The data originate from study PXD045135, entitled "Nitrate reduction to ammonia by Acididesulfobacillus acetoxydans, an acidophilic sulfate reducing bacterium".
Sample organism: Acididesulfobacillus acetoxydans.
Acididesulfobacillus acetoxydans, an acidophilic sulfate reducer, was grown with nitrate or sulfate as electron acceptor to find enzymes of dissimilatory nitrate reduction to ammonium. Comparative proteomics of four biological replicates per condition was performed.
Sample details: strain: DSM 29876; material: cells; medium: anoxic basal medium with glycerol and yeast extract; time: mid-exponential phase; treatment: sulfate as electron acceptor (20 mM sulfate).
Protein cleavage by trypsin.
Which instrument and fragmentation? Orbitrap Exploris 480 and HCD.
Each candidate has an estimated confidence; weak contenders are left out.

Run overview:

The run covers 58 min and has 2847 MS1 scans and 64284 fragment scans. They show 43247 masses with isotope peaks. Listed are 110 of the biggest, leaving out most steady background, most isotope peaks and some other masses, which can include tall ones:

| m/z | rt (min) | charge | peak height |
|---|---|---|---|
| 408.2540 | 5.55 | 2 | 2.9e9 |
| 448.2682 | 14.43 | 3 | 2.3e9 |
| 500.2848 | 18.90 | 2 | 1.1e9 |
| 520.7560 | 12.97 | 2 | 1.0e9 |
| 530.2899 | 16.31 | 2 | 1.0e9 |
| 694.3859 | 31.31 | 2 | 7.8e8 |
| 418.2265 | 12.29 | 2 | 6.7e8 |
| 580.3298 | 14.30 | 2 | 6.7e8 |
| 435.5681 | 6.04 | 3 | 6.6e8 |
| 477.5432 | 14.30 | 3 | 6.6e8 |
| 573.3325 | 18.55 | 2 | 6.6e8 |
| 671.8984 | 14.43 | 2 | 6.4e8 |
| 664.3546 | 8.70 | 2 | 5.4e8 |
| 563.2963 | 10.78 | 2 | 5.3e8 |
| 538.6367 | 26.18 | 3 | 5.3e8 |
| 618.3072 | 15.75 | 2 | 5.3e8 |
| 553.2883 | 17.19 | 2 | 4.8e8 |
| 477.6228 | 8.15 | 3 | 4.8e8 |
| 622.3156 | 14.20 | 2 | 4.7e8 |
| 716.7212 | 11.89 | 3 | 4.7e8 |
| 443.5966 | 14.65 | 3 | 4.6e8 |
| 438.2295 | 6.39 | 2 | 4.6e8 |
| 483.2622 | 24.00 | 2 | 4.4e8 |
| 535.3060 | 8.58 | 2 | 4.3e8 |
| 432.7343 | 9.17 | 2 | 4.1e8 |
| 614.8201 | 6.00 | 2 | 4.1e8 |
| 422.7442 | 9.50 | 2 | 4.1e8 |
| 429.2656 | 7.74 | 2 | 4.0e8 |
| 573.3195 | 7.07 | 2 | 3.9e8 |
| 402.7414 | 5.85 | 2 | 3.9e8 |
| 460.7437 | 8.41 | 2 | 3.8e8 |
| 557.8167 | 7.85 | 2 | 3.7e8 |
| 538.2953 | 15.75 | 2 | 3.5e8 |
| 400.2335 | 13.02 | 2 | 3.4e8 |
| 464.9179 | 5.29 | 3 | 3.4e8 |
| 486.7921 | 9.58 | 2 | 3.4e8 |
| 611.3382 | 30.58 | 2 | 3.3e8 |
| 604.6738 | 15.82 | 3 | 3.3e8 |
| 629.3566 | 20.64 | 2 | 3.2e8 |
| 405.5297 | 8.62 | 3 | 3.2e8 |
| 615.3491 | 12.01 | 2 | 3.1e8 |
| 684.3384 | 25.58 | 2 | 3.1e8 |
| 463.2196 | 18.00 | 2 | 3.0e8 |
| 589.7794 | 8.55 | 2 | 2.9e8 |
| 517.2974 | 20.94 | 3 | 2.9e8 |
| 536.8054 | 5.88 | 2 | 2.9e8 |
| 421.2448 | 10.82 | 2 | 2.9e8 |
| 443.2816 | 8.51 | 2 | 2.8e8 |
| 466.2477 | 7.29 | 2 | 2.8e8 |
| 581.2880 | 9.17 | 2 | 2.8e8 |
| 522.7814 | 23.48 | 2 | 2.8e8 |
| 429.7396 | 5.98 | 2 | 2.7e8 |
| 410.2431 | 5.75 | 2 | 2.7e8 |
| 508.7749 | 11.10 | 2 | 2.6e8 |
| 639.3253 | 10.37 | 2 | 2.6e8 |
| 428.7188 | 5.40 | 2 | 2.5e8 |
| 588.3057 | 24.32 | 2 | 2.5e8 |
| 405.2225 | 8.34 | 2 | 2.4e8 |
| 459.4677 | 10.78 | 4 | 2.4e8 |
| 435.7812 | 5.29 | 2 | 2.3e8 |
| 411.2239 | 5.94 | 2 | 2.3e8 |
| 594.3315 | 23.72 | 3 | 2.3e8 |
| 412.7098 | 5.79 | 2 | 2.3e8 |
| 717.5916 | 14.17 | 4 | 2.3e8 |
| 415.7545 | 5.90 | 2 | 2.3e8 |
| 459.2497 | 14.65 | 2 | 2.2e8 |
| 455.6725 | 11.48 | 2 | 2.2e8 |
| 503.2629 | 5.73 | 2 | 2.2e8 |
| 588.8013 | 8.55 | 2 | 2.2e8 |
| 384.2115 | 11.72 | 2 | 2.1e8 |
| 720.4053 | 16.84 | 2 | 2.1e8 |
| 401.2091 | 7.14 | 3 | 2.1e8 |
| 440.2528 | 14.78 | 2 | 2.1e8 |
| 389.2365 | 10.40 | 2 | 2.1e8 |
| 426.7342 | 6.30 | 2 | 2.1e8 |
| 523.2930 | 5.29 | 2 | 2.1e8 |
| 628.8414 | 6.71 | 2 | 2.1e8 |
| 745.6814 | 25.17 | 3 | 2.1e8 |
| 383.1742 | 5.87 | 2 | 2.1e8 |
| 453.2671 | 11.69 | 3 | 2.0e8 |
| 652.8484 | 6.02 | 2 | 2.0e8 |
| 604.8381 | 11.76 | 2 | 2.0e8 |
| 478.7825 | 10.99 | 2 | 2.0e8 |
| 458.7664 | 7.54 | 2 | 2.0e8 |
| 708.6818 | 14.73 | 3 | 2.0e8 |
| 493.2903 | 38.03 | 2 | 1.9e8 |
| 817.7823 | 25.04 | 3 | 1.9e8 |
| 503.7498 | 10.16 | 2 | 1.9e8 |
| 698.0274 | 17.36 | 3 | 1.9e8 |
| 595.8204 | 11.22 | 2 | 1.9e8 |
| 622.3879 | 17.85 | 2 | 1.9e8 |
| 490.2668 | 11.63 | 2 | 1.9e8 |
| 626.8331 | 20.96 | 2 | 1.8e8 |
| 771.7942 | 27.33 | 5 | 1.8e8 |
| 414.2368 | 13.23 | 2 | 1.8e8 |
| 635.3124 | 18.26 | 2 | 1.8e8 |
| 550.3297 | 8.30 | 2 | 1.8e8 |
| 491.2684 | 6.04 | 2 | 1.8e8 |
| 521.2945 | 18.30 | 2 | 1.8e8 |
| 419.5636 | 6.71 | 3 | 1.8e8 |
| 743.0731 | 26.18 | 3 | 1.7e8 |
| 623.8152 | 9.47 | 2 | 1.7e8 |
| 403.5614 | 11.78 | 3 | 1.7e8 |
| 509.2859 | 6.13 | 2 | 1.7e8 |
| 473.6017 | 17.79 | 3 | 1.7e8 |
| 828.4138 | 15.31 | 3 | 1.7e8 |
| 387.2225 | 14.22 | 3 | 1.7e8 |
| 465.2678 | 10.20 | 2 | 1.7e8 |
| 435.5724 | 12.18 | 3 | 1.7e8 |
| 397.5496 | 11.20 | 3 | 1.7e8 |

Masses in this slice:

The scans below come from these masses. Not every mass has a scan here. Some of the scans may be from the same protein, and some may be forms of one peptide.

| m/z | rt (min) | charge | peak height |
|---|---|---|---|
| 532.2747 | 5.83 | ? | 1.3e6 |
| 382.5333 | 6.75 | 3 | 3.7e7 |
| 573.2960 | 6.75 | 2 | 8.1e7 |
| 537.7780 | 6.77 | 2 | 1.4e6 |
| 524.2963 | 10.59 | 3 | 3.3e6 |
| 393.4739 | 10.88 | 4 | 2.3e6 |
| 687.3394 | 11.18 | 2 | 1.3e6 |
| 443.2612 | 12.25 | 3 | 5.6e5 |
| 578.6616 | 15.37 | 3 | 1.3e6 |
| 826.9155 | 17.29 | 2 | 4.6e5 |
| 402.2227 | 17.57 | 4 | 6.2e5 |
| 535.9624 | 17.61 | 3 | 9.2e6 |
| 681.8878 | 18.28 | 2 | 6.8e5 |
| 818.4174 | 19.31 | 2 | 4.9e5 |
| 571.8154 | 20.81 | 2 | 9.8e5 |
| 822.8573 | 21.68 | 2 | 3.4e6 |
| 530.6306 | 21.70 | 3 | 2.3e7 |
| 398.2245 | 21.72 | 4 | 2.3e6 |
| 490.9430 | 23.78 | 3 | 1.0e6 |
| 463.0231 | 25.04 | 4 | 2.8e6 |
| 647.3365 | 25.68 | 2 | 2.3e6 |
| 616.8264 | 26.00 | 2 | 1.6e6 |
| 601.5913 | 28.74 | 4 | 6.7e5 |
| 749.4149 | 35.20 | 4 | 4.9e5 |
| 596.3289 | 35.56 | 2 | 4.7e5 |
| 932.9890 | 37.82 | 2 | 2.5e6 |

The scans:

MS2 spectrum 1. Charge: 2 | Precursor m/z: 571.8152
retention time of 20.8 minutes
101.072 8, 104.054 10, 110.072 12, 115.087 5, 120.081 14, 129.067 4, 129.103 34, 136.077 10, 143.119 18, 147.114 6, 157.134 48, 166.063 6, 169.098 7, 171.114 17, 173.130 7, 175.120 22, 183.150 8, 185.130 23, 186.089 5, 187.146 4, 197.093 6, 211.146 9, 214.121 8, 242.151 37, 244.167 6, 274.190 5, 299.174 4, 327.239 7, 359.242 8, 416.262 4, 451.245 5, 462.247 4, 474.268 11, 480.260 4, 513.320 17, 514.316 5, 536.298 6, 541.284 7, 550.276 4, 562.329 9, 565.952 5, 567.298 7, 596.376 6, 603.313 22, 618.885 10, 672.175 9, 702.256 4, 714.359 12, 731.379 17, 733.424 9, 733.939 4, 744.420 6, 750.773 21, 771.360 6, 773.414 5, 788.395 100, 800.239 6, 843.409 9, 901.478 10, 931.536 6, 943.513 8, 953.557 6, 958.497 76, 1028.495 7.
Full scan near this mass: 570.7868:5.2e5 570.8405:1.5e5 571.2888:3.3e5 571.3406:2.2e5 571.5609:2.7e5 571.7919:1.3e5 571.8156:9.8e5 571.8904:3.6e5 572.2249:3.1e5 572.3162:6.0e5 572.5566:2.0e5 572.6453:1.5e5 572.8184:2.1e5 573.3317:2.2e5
Annotation:
| m/z | ion |
|---|---|
| 175.120 | y1 +R |
| 359.242 | y3 +LA |
| 474.268 | y4 +D |
| 603.313 | y5 +E |
| 731.379 | y6 +Q |
| 788.395 | y7 +G |
| 901.478 | y8 +L |
| 451.245 | y8^2 |
| 958.497 | y9 +G |
| 536.298 | y10^2 +L |
| 185.130 | b2 +AL |
| 242.151 | b3 +G |
| 771.360 | y7-17 |
| 157.134 | a2 |
| 143.119 | internal-LG-28 |
| 171.114 | internal-LG |
| 186.089 | internal-GQ |
| 299.174 | internal-LGQ |
| 101.072 | imm(Q) |
Assignment: ALGLGQEDLAR
Probability: 99%
Source protein: Phage shock protein A (IM30), suppresses sigma54-dependent transcription (DEACI_1520, A0A8S0XXA0)

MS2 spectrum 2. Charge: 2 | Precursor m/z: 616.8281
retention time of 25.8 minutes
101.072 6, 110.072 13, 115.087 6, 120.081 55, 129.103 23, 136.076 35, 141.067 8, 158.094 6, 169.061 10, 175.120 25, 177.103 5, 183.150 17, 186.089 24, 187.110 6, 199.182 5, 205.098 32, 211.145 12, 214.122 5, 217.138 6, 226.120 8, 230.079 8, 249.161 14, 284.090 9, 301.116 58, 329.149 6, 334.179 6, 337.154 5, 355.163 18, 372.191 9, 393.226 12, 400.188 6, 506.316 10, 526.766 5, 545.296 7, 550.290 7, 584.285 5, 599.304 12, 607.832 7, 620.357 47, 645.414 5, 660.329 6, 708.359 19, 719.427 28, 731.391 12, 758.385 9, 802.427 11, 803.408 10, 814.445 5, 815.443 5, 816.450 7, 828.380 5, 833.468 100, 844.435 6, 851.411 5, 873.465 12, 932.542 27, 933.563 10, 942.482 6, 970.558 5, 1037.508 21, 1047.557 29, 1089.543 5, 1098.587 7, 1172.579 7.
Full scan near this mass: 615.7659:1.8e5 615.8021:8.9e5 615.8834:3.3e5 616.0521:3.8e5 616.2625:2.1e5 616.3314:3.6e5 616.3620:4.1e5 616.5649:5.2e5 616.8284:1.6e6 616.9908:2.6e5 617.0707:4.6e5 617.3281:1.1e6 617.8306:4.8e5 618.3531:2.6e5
Annotation:
| m/z | ion |
|---|---|
| 175.120 | y1 +R |
| 393.226 | y3 +FA |
| 506.316 | y4 +L |
| 620.357 | y5 +N |
| 719.427 | y6 +V |
| 833.468 | y7 +N |
| 932.542 | y8 +V |
| 1047.557 | y9 +D |
| 186.089 | b2 +AN |
| 301.116 | b3 +D |
| 400.188 | b4 +V |
| 816.450 | y7-17 |
| 169.061 | b2-17 |
| 284.090 | b3-17 |
| 158.094 | a2 |
| 372.191 | a4 |
| 607.832 | prec-18^2 |
| 214.122 | internal-VN |
| 230.079 | internal-ND |
| 329.149 | internal-NDV |
| 120.081 | imm(F) |
Assignment: ANDVNVNLFAR
Probability: 99%
Source protein: Amino acid permease-associated region (DEACI_1275, A0A8S0WF30)

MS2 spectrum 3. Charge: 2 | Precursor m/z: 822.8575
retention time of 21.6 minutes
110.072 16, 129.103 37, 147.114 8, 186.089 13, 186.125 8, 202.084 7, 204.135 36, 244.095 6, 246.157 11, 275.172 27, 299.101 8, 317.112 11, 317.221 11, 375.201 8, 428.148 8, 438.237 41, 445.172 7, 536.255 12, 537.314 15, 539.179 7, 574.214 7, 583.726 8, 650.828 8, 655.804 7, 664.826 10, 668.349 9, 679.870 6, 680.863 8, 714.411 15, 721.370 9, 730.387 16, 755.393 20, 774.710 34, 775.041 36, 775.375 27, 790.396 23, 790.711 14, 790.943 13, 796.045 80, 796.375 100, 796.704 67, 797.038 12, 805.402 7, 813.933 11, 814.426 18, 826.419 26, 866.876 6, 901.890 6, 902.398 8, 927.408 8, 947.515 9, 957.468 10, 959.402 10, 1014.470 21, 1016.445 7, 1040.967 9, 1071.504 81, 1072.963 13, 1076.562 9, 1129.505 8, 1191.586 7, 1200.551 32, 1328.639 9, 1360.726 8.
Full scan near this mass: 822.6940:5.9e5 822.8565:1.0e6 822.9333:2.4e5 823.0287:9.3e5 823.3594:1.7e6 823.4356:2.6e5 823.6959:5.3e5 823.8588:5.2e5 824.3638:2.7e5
Annotation:
| m/z | ion |
|---|---|
| 147.114 | y1 +K |
| 204.135 | y2 +G |
| 275.172 | y3 +A |
| 438.237 | y4 +Y |
| 668.349 | y6 +MV |
| 826.419 | y8 +AS |
| 957.468 | y9 +M |
| 1071.504 | y11 +GG |
| 536.255 | y11^2 |
| 1200.551 | y12 +E |
| 202.084 | b3 +GGS |
| 317.112 | b4 +D |
| 445.172 | b5 +Q |
| 574.214 | b6 +E |
| 129.103 | y1-18 |
| 186.125 | y2-18 |
| 655.804 | y13-18^2 |
| 299.101 | b4-18 |
| 428.148 | b5-17 |
| 244.095 | internal-EGG |
Assignment: GGSDQEGGMASMVYAGK
Probability: 99%
Source protein: M20/DapE protein YgeY (DEACI_0290, A0A8S0W5B2)

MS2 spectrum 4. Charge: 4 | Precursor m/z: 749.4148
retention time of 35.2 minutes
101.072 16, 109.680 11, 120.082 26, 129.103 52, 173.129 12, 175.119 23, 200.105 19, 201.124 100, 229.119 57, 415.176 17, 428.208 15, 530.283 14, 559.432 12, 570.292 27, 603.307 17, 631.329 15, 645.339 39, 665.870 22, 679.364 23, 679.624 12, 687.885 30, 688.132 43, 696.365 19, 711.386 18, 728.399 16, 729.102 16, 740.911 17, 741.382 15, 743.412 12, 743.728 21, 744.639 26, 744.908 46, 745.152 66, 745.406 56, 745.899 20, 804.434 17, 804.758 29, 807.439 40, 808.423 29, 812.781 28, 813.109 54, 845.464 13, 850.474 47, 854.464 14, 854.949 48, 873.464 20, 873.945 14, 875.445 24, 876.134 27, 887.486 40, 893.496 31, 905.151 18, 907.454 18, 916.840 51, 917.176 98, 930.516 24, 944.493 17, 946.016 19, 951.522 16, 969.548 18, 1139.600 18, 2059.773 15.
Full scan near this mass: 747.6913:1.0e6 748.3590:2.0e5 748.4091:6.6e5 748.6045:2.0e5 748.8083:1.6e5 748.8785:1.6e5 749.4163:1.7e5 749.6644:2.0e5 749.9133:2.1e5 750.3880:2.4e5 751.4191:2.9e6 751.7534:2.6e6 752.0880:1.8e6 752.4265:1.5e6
Annotation: none made
Assignment: no reliable match

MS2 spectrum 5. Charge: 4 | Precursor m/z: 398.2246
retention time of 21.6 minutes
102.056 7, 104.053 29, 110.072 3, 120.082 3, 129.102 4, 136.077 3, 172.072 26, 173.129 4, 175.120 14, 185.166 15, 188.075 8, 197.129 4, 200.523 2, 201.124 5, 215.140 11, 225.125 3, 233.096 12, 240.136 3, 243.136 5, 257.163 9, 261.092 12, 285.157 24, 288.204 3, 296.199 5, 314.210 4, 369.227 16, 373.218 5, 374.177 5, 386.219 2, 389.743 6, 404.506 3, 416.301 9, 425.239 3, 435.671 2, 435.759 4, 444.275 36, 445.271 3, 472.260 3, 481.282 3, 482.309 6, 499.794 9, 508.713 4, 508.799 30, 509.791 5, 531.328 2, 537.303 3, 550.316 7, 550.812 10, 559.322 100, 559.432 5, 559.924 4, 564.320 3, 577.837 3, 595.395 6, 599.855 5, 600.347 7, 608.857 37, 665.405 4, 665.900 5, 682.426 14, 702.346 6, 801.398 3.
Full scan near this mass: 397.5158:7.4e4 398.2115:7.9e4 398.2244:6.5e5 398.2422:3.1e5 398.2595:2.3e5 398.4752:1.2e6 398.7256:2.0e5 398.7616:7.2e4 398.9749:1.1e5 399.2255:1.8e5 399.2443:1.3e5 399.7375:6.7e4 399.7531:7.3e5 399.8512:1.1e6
Annotation:
| m/z | ion |
|---|---|
| 175.120 | y1 +R |
| 288.204 | y2 +L |
| 416.301 | y3 +K |
| 531.328 | y4 +D |
| 444.275 | y7^2 +SRL |
| 508.799 | y8^2 +E |
| 559.322 | y9^2 +T |
| 373.218 | y9^3 |
| 608.857 | y10^2 +V |
| 665.405 | y11^2 +L |
| 261.092 | b2 +ME |
| 374.177 | b3 +L |
| 257.163 | y4-18^2 |
| 435.759 | y7-17^2 |
| 499.794 | y8-18^2 |
| 550.316 | y9-18^2 |
| 550.812 | y9-17^2 |
| 599.855 | y10-18^2 |
| 600.347 | y10-17^2 |
| 233.096 | a2 |
| 173.129 | internal-VT-28 |
| 201.124 | internal-VT |
| 215.140 | internal-EL-28 |
| 225.125 | internal-EL-18 |
| 243.136 | internal-EL |
| 296.199 | internal-LVT-18 |
| 314.210 | internal-LVT |
| 102.056 | imm(E) |
| 104.053 | imm(M) |
Assignment: MELVTESRLDKLR
Probability: 99%
Source protein: Aminopeptidase YpdF (DEACI_2490, A0A8S0WGS5)

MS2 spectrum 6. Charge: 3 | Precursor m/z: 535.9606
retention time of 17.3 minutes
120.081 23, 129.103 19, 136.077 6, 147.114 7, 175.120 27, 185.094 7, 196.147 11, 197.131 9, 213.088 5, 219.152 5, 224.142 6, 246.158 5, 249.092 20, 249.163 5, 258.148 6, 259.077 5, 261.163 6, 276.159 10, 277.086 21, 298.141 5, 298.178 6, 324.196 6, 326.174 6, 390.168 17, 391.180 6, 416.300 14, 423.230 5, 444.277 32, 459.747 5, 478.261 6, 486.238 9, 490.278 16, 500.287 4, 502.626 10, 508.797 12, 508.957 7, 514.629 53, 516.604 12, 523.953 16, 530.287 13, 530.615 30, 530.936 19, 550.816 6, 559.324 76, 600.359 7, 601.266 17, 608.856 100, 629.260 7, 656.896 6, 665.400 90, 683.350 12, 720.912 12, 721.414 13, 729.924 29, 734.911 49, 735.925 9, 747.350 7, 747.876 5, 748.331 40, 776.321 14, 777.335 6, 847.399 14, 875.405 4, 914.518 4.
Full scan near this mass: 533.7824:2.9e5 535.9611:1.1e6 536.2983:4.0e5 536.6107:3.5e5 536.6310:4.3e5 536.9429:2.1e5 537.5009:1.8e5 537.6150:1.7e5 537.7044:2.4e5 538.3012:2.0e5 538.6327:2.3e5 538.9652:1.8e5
Relative to scan 5, this peptide measures about 15.99 Da heavier. Recurring here: that scan's y1, y3, y7^2, y8^2, y9^2, y10^2 and y11^2. Moved by the same mass: that scan's b2 to 277.086, b3 to 390.168.
Annotation:
| m/z | ion |
|---|---|
| 175.120 | y1 +R |
| 416.300 | y3 +KL |
| 444.277 | y7^2 |
| 508.797 | y8^2 +E |
| 559.324 | y9^2 +T |
| 608.856 | y10^2 +V |
| 665.400 | y11^2 +L |
| 729.924 | y12^2 +E |
| 277.086 | b2 +M(+15.99)E |
| 390.168 | b3 +L |
| 500.287 | y8-17^2 |
| 550.816 | y9-17^2 |
| 720.912 | y12-18^2 |
| 721.414 | y12-17^2 |
| 213.088 | b2-64 |
| 259.077 | b2-18 |
| 326.174 | b3-64 |
| 249.092 | a2 |
| 514.629 | prec-64^3 |
| 530.287 | prec-17^3 |
Assignment: M(+15.99)ELVTESRLDKLR
Probability: 99%
Source protein: Aminopeptidase YpdF (DEACI_2490, A0A8S0WGS5)

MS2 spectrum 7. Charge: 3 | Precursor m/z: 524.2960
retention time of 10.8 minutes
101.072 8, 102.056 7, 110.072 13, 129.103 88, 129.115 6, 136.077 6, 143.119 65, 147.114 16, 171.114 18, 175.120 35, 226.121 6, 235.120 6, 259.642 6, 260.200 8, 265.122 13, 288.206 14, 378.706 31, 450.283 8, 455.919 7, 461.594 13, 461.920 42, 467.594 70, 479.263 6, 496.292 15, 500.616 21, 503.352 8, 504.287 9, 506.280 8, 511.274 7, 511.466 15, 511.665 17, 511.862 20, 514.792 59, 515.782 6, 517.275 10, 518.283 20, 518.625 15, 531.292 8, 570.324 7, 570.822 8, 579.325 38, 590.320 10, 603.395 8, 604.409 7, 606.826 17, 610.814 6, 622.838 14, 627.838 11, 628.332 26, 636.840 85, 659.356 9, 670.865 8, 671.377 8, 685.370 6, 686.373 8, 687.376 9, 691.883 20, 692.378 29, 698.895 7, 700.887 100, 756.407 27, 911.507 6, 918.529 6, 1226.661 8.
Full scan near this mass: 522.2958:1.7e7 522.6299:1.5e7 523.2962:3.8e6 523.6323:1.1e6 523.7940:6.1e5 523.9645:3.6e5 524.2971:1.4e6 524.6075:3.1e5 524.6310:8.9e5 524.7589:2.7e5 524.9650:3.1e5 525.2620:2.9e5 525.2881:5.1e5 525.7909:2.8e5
Annotation:
| m/z | ion |
|---|---|
| 175.120 | y1 +R |
| 450.283 | y7^2 |
| 579.325 | y9^2 +EE |
| 636.840 | y10^2 +D |
| 700.887 | y11^2 +K |
| 467.594 | y11^3 |
| 500.616 | y12^3 +V |
| 171.114 | b2 +AV |
| 570.324 | y9-18^2 |
| 627.838 | y10-18^2 |
| 628.332 | y10-17^2 |
| 691.883 | y11-18^2 |
| 692.378 | y11-17^2 |
| 143.119 | a2 |
| 518.625 | prec-17^3 |
| 102.056 | imm(E) |
| 129.115 | imm(R) |
| 570.822 | y9-18^2 isotope |
Assignment: AVKDEEEIGRIRR
Probability: 99%
Source protein: Aminopeptidase YpdF (DEACI_2490, A0A8S0WGS5)

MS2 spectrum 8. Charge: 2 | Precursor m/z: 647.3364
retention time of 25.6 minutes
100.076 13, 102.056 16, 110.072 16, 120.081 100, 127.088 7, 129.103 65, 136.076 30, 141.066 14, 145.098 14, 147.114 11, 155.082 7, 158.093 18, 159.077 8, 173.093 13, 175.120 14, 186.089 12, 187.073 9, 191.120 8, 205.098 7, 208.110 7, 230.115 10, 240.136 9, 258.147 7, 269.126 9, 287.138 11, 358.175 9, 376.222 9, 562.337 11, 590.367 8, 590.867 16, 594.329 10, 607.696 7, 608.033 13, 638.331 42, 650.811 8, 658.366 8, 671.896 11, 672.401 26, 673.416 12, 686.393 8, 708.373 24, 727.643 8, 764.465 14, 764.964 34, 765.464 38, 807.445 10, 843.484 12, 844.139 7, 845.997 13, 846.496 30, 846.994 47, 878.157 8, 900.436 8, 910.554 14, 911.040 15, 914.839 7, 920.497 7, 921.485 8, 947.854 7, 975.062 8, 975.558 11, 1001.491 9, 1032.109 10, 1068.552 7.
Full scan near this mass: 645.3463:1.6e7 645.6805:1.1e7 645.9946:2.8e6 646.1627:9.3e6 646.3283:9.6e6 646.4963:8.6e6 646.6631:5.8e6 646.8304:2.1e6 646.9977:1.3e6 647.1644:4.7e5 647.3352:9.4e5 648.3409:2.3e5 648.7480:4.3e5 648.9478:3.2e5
Annotation:
| m/z | ion |
|---|---|
| 147.114 | y1 +K |
| 376.222 | y3 +TQ |
| 594.329 | y5 +AF |
| 708.373 | y6 +N |
| 807.445 | y7 +V |
| 921.485 | y8 +N |
| 1068.552 | y9 +F |
| 129.103 | y1-18 |
| 258.147 | y2-17 |
| 208.110 | b2-18 |
| 900.436 | b8-18 |
| 1001.491 | b9-18 |
| 638.331 | prec-18^2 |
| 120.081 | imm(F) |
Assignment: QPFNVNAFTQK
Probability: 99%
Source protein: Histidinol-phosphate aminotransferase (hisC, A0A8S0W986)

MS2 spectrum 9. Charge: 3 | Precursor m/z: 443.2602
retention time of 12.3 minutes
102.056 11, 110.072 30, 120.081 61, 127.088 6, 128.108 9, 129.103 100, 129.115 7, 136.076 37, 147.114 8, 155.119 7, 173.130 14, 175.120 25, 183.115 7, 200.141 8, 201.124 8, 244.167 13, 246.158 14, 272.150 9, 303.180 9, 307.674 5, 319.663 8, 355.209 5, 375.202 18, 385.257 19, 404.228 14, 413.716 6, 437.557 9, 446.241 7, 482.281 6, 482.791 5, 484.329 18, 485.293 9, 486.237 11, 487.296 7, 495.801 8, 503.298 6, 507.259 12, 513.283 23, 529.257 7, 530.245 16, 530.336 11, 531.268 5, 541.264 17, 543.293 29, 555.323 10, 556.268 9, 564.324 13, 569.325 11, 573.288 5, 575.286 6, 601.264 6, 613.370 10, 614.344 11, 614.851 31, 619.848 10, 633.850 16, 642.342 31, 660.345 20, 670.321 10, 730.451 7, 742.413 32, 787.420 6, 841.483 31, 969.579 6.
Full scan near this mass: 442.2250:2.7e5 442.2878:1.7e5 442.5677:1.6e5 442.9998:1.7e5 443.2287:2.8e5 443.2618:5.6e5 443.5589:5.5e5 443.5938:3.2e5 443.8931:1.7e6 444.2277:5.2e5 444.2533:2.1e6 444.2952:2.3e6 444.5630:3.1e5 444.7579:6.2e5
Annotation:
| m/z | ion |
|---|---|
| 175.120 | y1 +R |
| 385.257 | y3 +PL |
| 484.329 | y4 +V |
| 613.370 | y5 +E |
| 742.413 | y6 +E |
| 841.483 | y7 +V |
| 969.579 | y8 +K |
| 485.293 | y8^2 |
| 564.324 | y10^2 +GT |
| 614.851 | y11^2 +T |
| 201.124 | b2 +VT |
| 555.323 | y10-18^2 |
| 183.115 | b2-18 |
| 413.716 | b8-18^2 |
| 173.130 | a2 |
| 102.056 | imm(E) |
| 129.115 | imm(R) |
Assignment: VTGTKVEEVPLR
Probability: 99%
Source protein: Histidinol-phosphate aminotransferase (hisC, A0A8S0W986)
Likely also present: NKYTYFASHAK, charge 3, m/z 443.89; its peaks: y1 147.114, y3 355.209, b4 507.259, y5 513.283, y6 660.345, b5 670.321

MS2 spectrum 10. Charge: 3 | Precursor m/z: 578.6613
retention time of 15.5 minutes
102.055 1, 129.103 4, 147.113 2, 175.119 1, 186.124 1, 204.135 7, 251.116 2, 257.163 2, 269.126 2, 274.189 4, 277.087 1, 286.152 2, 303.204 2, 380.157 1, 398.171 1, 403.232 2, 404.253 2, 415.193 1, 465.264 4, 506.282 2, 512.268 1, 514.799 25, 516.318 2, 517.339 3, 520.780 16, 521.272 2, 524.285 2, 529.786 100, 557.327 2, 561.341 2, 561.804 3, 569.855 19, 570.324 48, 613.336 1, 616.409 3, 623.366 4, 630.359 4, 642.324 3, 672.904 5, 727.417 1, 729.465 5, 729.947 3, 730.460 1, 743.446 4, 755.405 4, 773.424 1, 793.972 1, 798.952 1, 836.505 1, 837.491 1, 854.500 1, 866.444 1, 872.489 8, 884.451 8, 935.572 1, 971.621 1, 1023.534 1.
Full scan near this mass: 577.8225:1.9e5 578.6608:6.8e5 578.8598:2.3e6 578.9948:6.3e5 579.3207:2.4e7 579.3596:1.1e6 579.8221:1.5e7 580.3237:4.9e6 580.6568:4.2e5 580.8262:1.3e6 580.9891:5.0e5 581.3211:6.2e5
Relative to scan 6, this peptide measures about 128.10 Da heavier. The peaks in common include that scan's b2. Moved by the same mass, divided by the ion's charge: that scan's y9^2 to 623.366 (y10^2 here), y10^2 to 672.904 (y11^2 here), y12^2 to 793.972 (y13^2 here).
Annotation:
| m/z | ion |
|---|---|
| 147.113 | y1 +K |
| 623.366 | y10^2 |
| 672.904 | y11^2 +V |
| 793.972 | y13^2 +EL |
| 277.087 | b2 +M(+15.99)E |
| 129.103 | y1-18 |
| 557.327 | prec-64^3 |
| 102.055 | imm(E) |
Assignment: M(+15.99)ELVTESRLDKLRK
Probability: 90%
Source protein: Aminopeptidase YpdF (DEACI_2490, A0A8S0WGS5)
Likely also present: ERELNIERV, charge 2, m/z 579.32; its peaks: y2 274.189, b2 286.152, y3 403.232, b3 415.193, y4 516.318, y5 630.359, b5 642.324, y6 743.446, b6 755.405, y7 872.489, b7 884.451

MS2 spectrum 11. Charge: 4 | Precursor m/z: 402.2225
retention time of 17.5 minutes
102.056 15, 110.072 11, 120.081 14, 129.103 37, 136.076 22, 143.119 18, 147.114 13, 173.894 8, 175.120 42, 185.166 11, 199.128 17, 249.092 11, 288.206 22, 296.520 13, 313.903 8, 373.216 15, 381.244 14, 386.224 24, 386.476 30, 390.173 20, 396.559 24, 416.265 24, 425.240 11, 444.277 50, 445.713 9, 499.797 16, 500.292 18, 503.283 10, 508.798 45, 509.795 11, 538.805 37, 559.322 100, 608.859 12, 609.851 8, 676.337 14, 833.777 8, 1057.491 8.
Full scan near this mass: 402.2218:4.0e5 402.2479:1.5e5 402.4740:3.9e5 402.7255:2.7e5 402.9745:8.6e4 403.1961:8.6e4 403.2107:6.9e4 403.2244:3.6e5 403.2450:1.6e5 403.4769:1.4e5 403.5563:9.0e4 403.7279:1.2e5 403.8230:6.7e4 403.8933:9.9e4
The same neutral mass as scan 6, at another charge and at about the same time. Recurring here: scan 6's b3, y1, y7^2, y8^2, y9^2 and y10^2.
Annotation:
| m/z | ion |
|---|---|
| 175.120 | y1 +R |
| 288.206 | y2 +L |
| 444.277 | y7^2 |
| 296.520 | y7^3 |
| 508.798 | y8^2 +E |
| 559.322 | y9^2 +T |
| 373.216 | y9^3 |
| 608.859 | y10^2 +V |
| 390.173 | b3 +M(+15.99)EL |
| 499.797 | y8-18^2 |
| 500.292 | y8-17^2 |
| 425.240 | b4-64 |
| 249.092 | a2 |
| 386.224 | prec-64^4 |
| 102.056 | imm(E) |
| 386.476 | prec-64^4 isotope |
Assignment: M(+15.99)ELVTESRLDKLR
Probability: 99%
Source protein: Aminopeptidase YpdF (DEACI_2490, A0A8S0WGS5)

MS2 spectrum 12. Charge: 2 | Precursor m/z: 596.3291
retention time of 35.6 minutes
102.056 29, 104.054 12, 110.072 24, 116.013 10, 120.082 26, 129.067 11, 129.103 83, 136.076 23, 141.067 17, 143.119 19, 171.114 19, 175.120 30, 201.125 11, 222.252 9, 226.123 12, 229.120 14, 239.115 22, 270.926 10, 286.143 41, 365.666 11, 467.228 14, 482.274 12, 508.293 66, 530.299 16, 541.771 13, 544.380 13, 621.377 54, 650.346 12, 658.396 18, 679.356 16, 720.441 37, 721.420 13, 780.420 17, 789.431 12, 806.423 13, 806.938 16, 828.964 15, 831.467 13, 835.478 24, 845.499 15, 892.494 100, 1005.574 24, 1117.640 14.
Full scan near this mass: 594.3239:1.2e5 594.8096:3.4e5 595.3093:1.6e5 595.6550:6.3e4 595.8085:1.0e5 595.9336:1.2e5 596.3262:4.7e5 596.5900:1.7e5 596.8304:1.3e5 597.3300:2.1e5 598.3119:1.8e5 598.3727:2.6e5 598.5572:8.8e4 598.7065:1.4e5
Annotation:
| m/z | ion |
|---|---|
| 175.120 | y1 +R |
| 508.293 | y4 +GLY |
| 621.377 | y5 +L |
| 720.441 | y6 +V |
| 835.478 | y7 +D |
| 892.494 | y8 +G |
| 1005.574 | y9 +L |
| 286.143 | internal-DLG |
| 136.076 | imm(Y) |
Assignment: ADLGDVLGLYR
Probability: 99%
Source protein: Gcn5-related N-acetyltransferase (GNAT) domain protein (DEACI_2915, A0A8S0XCD8)

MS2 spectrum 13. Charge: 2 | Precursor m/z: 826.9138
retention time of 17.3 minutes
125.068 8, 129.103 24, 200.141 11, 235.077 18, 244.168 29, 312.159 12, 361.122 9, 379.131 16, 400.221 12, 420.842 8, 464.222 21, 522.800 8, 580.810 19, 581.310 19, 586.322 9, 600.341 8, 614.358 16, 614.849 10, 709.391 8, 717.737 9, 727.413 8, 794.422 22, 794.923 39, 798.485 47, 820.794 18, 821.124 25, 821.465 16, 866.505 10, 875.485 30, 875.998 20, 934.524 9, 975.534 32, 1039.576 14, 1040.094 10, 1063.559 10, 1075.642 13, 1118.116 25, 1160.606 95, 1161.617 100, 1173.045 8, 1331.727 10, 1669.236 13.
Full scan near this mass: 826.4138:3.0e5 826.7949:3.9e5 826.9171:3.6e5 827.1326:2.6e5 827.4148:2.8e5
Annotation:
| m/z | ion |
|---|---|
| 934.524 | y7 |
| 1063.559 | y8 +E |
| 1160.606 | y9 +P |
| 580.810 | y9^2 |
| 235.077 | b2 +M(+15.99)S |
| 379.131 | b4 +SG |
| 361.122 | b4-18 |
| 581.310 | y9^2 isotope |
| 1161.617 | y9 isotope |
Assignment: M(+15.99)SSGLPEENKQFLR with an M+1 precursor
Probability: 90%
Source protein: Histidinol-phosphate aminotransferase (hisC, A0A8S0W986)

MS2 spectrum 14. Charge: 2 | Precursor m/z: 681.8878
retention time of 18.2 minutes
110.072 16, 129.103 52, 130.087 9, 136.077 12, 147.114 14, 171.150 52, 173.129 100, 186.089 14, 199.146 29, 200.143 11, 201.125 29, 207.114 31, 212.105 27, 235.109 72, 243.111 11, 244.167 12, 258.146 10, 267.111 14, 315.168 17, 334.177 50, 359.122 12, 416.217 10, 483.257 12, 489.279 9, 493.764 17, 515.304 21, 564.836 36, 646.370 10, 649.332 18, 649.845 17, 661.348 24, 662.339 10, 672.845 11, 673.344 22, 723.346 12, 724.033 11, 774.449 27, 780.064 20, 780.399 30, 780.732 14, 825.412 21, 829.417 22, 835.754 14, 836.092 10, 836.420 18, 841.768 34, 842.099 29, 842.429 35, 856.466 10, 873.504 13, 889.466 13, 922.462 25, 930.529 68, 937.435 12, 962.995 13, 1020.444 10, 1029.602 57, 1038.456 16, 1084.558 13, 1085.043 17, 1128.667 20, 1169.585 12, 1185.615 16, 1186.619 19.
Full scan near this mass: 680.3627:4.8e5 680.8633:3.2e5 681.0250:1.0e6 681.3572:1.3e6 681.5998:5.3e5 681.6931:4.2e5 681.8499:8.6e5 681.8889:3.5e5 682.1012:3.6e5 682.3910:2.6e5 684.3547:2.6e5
Annotation:
| m/z | ion |
|---|---|
| 147.114 | y1 +K |
| 661.348 | y6 |
| 774.449 | y7 +L |
| 873.504 | y8 +V |
| 930.529 | y9 +G |
| 1029.602 | y10 +V |
| 515.304 | y10^2 |
| 1128.667 | y11 +V |
| 564.836 | y11^2 |
| 646.370 | y12^2 +Y |
| 235.109 | b2 +AY |
| 334.177 | b3 +V |
| 129.103 | y1-18 |
| 130.087 | y1-17 |
| 258.146 | y2-18 |
| 207.114 | a2 |
| 315.168 | internal-KEG |
| 136.077 | imm(Y) |
Assignment: AYVVGVLKEGAEK
Probability: 99%
Source protein: Tryptophan--tRNA ligase (trpS, A0A8S0XAT2)

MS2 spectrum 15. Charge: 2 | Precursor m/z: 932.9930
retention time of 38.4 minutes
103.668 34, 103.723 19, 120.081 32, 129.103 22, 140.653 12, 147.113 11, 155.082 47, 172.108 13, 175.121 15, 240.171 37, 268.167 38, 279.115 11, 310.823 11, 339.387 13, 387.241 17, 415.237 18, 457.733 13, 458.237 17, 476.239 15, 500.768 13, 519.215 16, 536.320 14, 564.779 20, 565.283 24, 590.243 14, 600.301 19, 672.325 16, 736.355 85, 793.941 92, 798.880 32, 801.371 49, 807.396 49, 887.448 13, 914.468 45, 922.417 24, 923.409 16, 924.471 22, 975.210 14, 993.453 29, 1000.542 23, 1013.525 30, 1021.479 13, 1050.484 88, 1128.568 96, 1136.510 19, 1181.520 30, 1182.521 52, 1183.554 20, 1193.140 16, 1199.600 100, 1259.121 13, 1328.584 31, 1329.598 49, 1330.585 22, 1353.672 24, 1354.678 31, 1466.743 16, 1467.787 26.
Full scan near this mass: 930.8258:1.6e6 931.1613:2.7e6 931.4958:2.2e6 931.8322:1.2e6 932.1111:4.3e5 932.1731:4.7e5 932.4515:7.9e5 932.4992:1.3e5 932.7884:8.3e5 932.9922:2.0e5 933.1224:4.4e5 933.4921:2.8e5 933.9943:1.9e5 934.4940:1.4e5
Annotation: none made
Assignment: no peptide assigned
Part of the spectrum fits: AERDLSELVDAPGIFMGADAPYEEAK, charge 3, m/z 932.12; its peaks: y1 147.113, y6 736.355, b7 801.371, y8 922.417, y9 993.453, b9 1013.525, y11 1181.520, y12 1328.584, b13 1353.672, b14 1466.743

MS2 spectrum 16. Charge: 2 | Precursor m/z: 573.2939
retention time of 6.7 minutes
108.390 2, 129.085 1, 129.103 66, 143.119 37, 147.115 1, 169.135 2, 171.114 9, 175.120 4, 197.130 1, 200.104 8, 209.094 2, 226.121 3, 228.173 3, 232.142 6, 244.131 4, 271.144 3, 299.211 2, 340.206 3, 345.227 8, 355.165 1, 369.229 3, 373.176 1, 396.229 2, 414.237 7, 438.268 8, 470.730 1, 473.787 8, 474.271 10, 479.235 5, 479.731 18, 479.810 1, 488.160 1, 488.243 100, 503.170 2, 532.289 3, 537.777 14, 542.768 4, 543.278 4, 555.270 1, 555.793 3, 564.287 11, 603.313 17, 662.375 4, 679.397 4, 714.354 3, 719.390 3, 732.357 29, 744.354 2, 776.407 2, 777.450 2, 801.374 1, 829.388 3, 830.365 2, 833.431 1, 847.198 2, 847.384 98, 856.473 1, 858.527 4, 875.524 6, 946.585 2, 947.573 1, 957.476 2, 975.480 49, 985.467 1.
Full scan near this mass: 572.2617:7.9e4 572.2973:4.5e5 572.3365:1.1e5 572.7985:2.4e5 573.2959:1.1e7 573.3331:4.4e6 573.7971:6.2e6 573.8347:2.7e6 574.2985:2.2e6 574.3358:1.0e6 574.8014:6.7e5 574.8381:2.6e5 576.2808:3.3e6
Relative to scan 7, the neutral mass is about 425.29 Da lighter. Recurring here: that scan's b2 and y1. Shifted by that mass, divided by the ion's charge: scan 7's y11^2 to 488.243 (y8^2 here).
Annotation:
| m/z | ion |
|---|---|
| 175.120 | y1 +R |
| 232.142 | y2 +G |
| 345.227 | y3 +I |
| 474.271 | y4 +E |
| 603.313 | y5 +E |
| 732.357 | y6 +E |
| 847.384 | y7 +D |
| 975.480 | y8 +K |
| 488.243 | y8^2 |
| 537.777 | y9^2 +V |
| 171.114 | b2 +AV |
| 299.211 | b3 +K |
| 414.237 | b4 +D |
| 543.278 | b5 +E |
| 801.374 | b7 +EE |
| 830.365 | y7-17 |
| 957.476 | y8-18 |
| 479.235 | y8-18^2 |
| 479.731 | y8-17^2 |
| 396.229 | b4-18 |
| 143.119 | a2 |
| 564.287 | prec-18^2 |
| 228.173 | internal-VK |
| 244.131 | internal-KD |
| 355.165 | internal-KDE-18 |
| 373.176 | internal-KDE |
Assignment: AVKDEEEIGR
Probability: 99%
Source protein: Aminopeptidase YpdF (DEACI_2490, A0A8S0WGS5)

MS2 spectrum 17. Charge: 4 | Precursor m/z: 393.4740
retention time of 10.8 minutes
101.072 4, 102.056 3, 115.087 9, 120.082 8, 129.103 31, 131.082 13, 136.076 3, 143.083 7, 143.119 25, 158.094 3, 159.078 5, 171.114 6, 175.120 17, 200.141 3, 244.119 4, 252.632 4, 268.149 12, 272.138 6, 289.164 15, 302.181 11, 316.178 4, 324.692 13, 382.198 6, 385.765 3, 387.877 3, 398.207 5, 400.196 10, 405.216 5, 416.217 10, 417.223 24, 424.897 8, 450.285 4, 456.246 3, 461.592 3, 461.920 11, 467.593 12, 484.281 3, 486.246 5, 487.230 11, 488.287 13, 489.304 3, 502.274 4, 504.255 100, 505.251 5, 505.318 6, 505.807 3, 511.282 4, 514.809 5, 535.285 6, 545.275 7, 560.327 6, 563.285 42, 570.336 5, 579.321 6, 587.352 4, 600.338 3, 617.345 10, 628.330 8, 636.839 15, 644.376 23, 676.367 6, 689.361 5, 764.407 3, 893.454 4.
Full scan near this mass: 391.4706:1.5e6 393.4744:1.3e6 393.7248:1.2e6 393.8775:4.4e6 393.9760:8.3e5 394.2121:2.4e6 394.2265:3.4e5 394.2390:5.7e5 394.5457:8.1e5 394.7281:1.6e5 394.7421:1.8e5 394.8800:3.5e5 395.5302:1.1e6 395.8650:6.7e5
The same neutral mass as scan 7, at another charge and at about the same time. Recurring here: that scan's b2, y1, y7^2, y9^2, y10^2 and y11^3.
Annotation:
| m/z | ion |
|---|---|
| 175.120 | y1 +R |
| 385.765 | y6^2 |
| 450.285 | y7^2 +E |
| 514.809 | y8^2 +E |
| 579.321 | y9^2 +E |
| 636.839 | y10^2 +D |
| 424.897 | y10^3 |
| 467.593 | y11^3 +K |
| 171.114 | b2 +AV |
| 272.138 | b5^2 +KDE |
| 486.246 | b9^2 |
| 158.094 | y1-17 |
| 505.807 | y8-18^2 |
| 628.330 | y10-17^2 |
| 143.119 | a2 |
| 102.056 | imm(E) |
Assignment: AVKDEEEIGRIRR
Probability: 99%
Source protein: Aminopeptidase YpdF (DEACI_2490, A0A8S0WGS5)

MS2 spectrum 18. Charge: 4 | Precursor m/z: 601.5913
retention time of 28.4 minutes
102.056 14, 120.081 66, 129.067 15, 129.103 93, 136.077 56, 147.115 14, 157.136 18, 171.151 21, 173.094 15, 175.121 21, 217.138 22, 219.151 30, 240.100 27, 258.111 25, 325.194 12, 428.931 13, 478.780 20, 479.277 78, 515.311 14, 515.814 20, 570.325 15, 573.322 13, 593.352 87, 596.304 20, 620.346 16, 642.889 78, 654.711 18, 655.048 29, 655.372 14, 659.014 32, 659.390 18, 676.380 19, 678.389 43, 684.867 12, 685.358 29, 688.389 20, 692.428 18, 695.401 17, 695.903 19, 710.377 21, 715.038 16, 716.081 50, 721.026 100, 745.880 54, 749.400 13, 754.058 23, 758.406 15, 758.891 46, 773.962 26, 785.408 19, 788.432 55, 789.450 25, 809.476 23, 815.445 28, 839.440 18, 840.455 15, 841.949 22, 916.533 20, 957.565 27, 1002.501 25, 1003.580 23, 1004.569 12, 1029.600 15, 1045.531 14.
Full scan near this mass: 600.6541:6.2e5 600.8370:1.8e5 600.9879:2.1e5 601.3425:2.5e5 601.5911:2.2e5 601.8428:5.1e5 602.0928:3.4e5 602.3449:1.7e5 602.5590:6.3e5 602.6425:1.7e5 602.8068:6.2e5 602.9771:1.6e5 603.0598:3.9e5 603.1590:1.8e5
Annotation:
| m/z | ion |
|---|---|
| 175.121 | y1 +R |
| 659.390 | y6 |
| 788.432 | y7 +E |
| 916.533 | y8 +K |
| 1029.600 | y9 +L |
| 515.311 | y9^2 |
| 593.352 | y11^2 +GV |
| 642.889 | y12^2 +V |
| 428.931 | y12^3 |
| 692.428 | y13^2 +V |
| 773.962 | y14^2 +Y |
| 809.476 | y15^2 +A |
| 654.711 | y18^3 +TDK |
| 678.389 | y19^3 +A |
| 716.081 | y20^3 +L |
| 258.111 | b2 +EQ |
| 240.100 | b2-18 |
| 839.440 | b8-18 |
| 1002.501 | b9-18 |
| 102.056 | a1 |
| 136.077 | imm(Y) |
| 655.048 | y18^3 isotope |
Assignment: EQLATDKAYVVGVLKEGAEKVR
Probability: 99%
Source protein: Tryptophan--tRNA ligase (trpS, A0A8S0XAT2)

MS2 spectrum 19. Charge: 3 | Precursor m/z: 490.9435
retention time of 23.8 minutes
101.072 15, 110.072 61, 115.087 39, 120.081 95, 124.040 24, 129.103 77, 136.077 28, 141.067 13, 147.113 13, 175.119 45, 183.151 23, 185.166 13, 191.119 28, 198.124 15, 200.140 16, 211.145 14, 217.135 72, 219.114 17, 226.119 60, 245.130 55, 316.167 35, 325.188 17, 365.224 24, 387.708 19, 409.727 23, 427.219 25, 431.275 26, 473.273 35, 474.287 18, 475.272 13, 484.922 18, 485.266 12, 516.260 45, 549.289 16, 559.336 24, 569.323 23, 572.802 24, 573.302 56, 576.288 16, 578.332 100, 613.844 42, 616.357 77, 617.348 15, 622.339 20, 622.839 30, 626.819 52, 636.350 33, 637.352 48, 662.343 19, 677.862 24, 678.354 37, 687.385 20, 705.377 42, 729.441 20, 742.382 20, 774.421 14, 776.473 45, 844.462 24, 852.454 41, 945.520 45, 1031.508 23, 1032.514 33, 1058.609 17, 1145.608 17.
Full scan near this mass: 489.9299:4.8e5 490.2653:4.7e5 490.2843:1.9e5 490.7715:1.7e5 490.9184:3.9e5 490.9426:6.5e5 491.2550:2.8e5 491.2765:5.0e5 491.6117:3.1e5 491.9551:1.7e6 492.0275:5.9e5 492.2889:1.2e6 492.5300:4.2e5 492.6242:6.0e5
Annotation:
| m/z | ion |
|---|---|
| 175.119 | y1 +R |
| 431.275 | y4 +GAK |
| 559.336 | y5 +Q |
| 616.357 | y6 +G |
| 729.441 | y7 +L |
| 365.224 | y7^2 |
| 844.462 | y8 +D |
| 945.520 | y9 +T |
| 1058.609 | y10 +L |
| 578.332 | y11^2 +P |
| 613.844 | y12^2 +A |
| 687.385 | y13^2 +F |
| 245.130 | b2 +PF |
| 316.167 | b3 +A |
| 742.382 | b7 |
| 569.323 | y11-18^2 |
| 217.135 | a2 |
| 485.266 | prec-17^3 |
| 427.219 | internal-PLTD |
| 101.072 | imm(Q) |
| 120.081 | imm(F) |
Assignment: PFAPLTDLGQGAKR
Probability: 99%
Source protein: Aminopeptidase YpdF (DEACI_2490, A0A8S0WGS5)

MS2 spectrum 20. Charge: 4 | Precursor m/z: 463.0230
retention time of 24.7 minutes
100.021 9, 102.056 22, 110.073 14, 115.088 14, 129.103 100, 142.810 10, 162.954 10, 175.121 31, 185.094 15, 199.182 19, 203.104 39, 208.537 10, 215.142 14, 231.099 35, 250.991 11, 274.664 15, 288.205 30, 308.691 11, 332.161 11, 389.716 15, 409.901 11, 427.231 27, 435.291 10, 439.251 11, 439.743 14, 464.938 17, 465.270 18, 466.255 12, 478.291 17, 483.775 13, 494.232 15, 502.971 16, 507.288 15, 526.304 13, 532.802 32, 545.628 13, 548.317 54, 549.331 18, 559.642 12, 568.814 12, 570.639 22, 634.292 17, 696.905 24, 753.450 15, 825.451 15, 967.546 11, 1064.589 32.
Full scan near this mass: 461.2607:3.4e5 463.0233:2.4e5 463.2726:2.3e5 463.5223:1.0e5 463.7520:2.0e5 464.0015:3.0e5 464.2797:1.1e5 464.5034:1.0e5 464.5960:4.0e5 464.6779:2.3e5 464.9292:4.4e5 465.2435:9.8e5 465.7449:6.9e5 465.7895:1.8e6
Annotation:
| m/z | ion |
|---|---|
| 175.121 | y1 +R |
| 288.205 | y2 +L |
| 548.317 | y4 +PY |
| 274.664 | y4^2 |
| 967.546 | y8 |
| 1064.589 | y9 +P |
| 532.802 | y9^2 |
| 696.905 | y12^2 +SLK |
| 464.938 | y12^3 |
| 753.450 | y13^2 +L |
| 231.099 | b2 +TE |
| 439.251 | b4-18 |
| 203.104 | a2 |
| 332.161 | internal-PYA |
| 102.056 | imm(E) |
| 465.270 | y12^3 isotope |
Assignment: TEILSLKPYAGKPYLR
Probability: 99%
Source protein: Histidinol-phosphate aminotransferase (hisC, A0A8S0W986)

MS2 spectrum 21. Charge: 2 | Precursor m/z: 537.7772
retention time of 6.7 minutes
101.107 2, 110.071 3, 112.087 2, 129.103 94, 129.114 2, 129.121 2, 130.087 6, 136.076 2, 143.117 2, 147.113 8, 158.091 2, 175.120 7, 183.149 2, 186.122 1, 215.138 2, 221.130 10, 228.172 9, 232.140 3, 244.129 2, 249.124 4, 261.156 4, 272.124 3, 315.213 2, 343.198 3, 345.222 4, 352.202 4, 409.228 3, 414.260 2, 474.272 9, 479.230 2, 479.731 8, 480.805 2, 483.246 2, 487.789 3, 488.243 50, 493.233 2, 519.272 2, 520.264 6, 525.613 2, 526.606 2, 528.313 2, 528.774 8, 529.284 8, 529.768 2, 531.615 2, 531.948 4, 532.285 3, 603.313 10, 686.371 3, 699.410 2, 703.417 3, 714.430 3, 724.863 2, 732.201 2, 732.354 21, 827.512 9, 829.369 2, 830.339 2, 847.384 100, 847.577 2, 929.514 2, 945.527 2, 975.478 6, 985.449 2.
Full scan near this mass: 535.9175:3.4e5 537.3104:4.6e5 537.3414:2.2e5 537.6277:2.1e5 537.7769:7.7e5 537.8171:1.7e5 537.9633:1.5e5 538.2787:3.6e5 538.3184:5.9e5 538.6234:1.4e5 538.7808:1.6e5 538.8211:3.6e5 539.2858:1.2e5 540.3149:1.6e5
Compared with scan 16, the neutral mass is about 71.03 Da lighter. The two peak together, so the shorter may have broken off the longer in the ion source. Recurring here: that scan's y2, y3, y4, y5, y6, y7, y8 and y8^2. Moved by the same mass: that scan's b3 to 228.172 (b2 here), b4 to 343.198 (b3 here).
Annotation:
| m/z | ion |
|---|---|
| 175.120 | y1 +R |
| 232.140 | y2 +G |
| 345.222 | y3 +I |
| 474.272 | y4 +E |
| 603.313 | y5 +E |
| 732.354 | y6 +E |
| 847.384 | y7 +D |
| 975.478 | y8 +K |
| 488.243 | y8^2 |
| 228.172 | b2 +VK |
| 343.198 | b3 +D |
| 158.091 | y1-17 |
| 829.369 | y7-18 |
| 479.230 | y8-18^2 |
| 479.731 | y8-17^2 |
| 528.774 | prec-18^2 |
| 244.129 | internal-KD |
| 101.107 | imm(K) |
| 112.087 | imm(R-17) |
| 129.114 | imm(R) |
Assignment: VKDEEEIGR
Probability: 99%
Source protein: Aminopeptidase YpdF (DEACI_2490, A0A8S0WGS5)

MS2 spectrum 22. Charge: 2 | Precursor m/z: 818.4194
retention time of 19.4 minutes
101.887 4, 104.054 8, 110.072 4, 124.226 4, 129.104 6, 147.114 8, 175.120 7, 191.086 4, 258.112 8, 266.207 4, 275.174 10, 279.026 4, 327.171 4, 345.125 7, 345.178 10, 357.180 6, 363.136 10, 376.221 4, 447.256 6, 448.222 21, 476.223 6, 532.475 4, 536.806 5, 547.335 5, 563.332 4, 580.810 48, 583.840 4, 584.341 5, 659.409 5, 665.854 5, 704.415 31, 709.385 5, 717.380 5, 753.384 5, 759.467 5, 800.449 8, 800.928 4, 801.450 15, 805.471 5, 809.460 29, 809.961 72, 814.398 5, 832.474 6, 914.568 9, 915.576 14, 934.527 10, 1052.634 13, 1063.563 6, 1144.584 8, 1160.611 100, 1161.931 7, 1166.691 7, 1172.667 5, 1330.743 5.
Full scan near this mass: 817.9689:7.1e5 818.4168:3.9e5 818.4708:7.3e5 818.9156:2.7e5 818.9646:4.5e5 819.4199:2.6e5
Annotation:
| m/z | ion |
|---|---|
| 175.120 | y1 +R |
| 563.332 | y4 +QFL |
| 805.471 | y6 +NK |
| 934.527 | y7 +E |
| 1063.563 | y8 +E |
| 1160.611 | y9 +P |
| 580.810 | y9^2 |
| 665.854 | y11^2 +GL |
| 709.385 | y12^2 +S |
| 363.136 | b4 |
| 476.223 | b5 +L |
| 345.125 | b4-18 |
| 191.086 | a2 |
| 448.222 | a5 |
| 345.178 | internal-SSGL |
| 104.054 | imm(M) |
Assignment: MSSGLPEENKQFLR
Probability: 99%
Source protein: Histidinol-phosphate aminotransferase (hisC, A0A8S0W986)
Likely also present: QEVLNHGVVIVATGAK, charge 2, m/z 817.97; its peaks: y1 147.114, b2 258.112, y3 275.174, b3 357.180, y4 376.221, y5 447.256, y7 659.409, y10 914.568

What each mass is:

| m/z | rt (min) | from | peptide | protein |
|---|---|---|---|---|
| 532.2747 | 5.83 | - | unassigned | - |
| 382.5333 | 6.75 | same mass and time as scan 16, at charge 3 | AVKDEEEIGR | Aminopeptidase YpdF (A0A8S0WGS5) |
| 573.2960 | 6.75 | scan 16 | AVKDEEEIGR | Aminopeptidase YpdF (A0A8S0WGS5) |
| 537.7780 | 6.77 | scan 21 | VKDEEEIGR | Aminopeptidase YpdF (A0A8S0WGS5) |
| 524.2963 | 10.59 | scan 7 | AVKDEEEIGRIRR | Aminopeptidase YpdF (A0A8S0WGS5) |
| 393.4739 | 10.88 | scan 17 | AVKDEEEIGRIRR | Aminopeptidase YpdF (A0A8S0WGS5) |
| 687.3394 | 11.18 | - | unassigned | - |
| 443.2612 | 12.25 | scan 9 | VTGTKVEEVPLR | hisC |
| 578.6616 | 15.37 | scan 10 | M(+15.99)ELVTESRLDKLRK | Aminopeptidase YpdF (A0A8S0WGS5) |
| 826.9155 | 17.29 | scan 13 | M(+15.99)SSGLPEENKQFLR with an M+1 precursor | hisC |
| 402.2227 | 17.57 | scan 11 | M(+15.99)ELVTESRLDKLR | Aminopeptidase YpdF (A0A8S0WGS5) |
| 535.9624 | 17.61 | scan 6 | M(+15.99)ELVTESRLDKLR | Aminopeptidase YpdF (A0A8S0WGS5) |
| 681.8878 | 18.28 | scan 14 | AYVVGVLKEGAEK | trpS |
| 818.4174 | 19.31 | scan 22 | MSSGLPEENKQFLR | hisC |
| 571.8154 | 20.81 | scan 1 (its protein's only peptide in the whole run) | ALGLGQEDLAR | Phage shock protein A (IM30), suppresses sigma54-dependent transcription (A0A8S0XXA0) (rests on one peptide) |
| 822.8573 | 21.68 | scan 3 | GGSDQEGGMASMVYAGK | M20/DapE protein YgeY (A0A8S0W5B2) |
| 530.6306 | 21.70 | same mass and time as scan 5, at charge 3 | MELVTESRLDKLR | Aminopeptidase YpdF (A0A8S0WGS5) |
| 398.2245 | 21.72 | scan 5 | MELVTESRLDKLR | Aminopeptidase YpdF (A0A8S0WGS5) |
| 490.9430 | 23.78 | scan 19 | PFAPLTDLGQGAKR | Aminopeptidase YpdF (A0A8S0WGS5) |
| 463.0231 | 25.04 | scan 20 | TEILSLKPYAGKPYLR | hisC |
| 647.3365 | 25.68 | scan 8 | QPFNVNAFTQK | hisC |
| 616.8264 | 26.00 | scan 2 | ANDVNVNLFAR | Amino acid permease-associated region (A0A8S0WF30) |
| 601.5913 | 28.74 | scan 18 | EQLATDKAYVVGVLKEGAEKVR | trpS |
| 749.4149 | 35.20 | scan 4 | unassigned | - |
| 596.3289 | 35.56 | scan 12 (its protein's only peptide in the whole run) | ADLGDVLGLYR | Gcn5-related N-acetyltransferase (GNAT) domain protein (A0A8S0XCD8) (rests on one peptide) |
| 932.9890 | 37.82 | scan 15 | unassigned | - |

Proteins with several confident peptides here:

- Scans 5, 6, 7, 10, 11, 16, 17, 19 and 21: 6 peptides of Aminopeptidase YpdF (DEACI_2490, A0A8S0WGS5). These scans cover residues 1-14, 80-93 and 130-142 of its 358 residues.
- Scans 8, 9, 13, 20 and 22: 4 peptides of Histidinol-phosphate aminotransferase (hisC, A0A8S0W986). These scans cover residues 16-31, 125-136, 246-256 and 338-351 of its 359 residues.
- Scans 14 and 18: 2 peptides of Tryptophan--tRNA ligase (trpS, A0A8S0XAT2). These scans cover residues 282-303 of its 324 residues.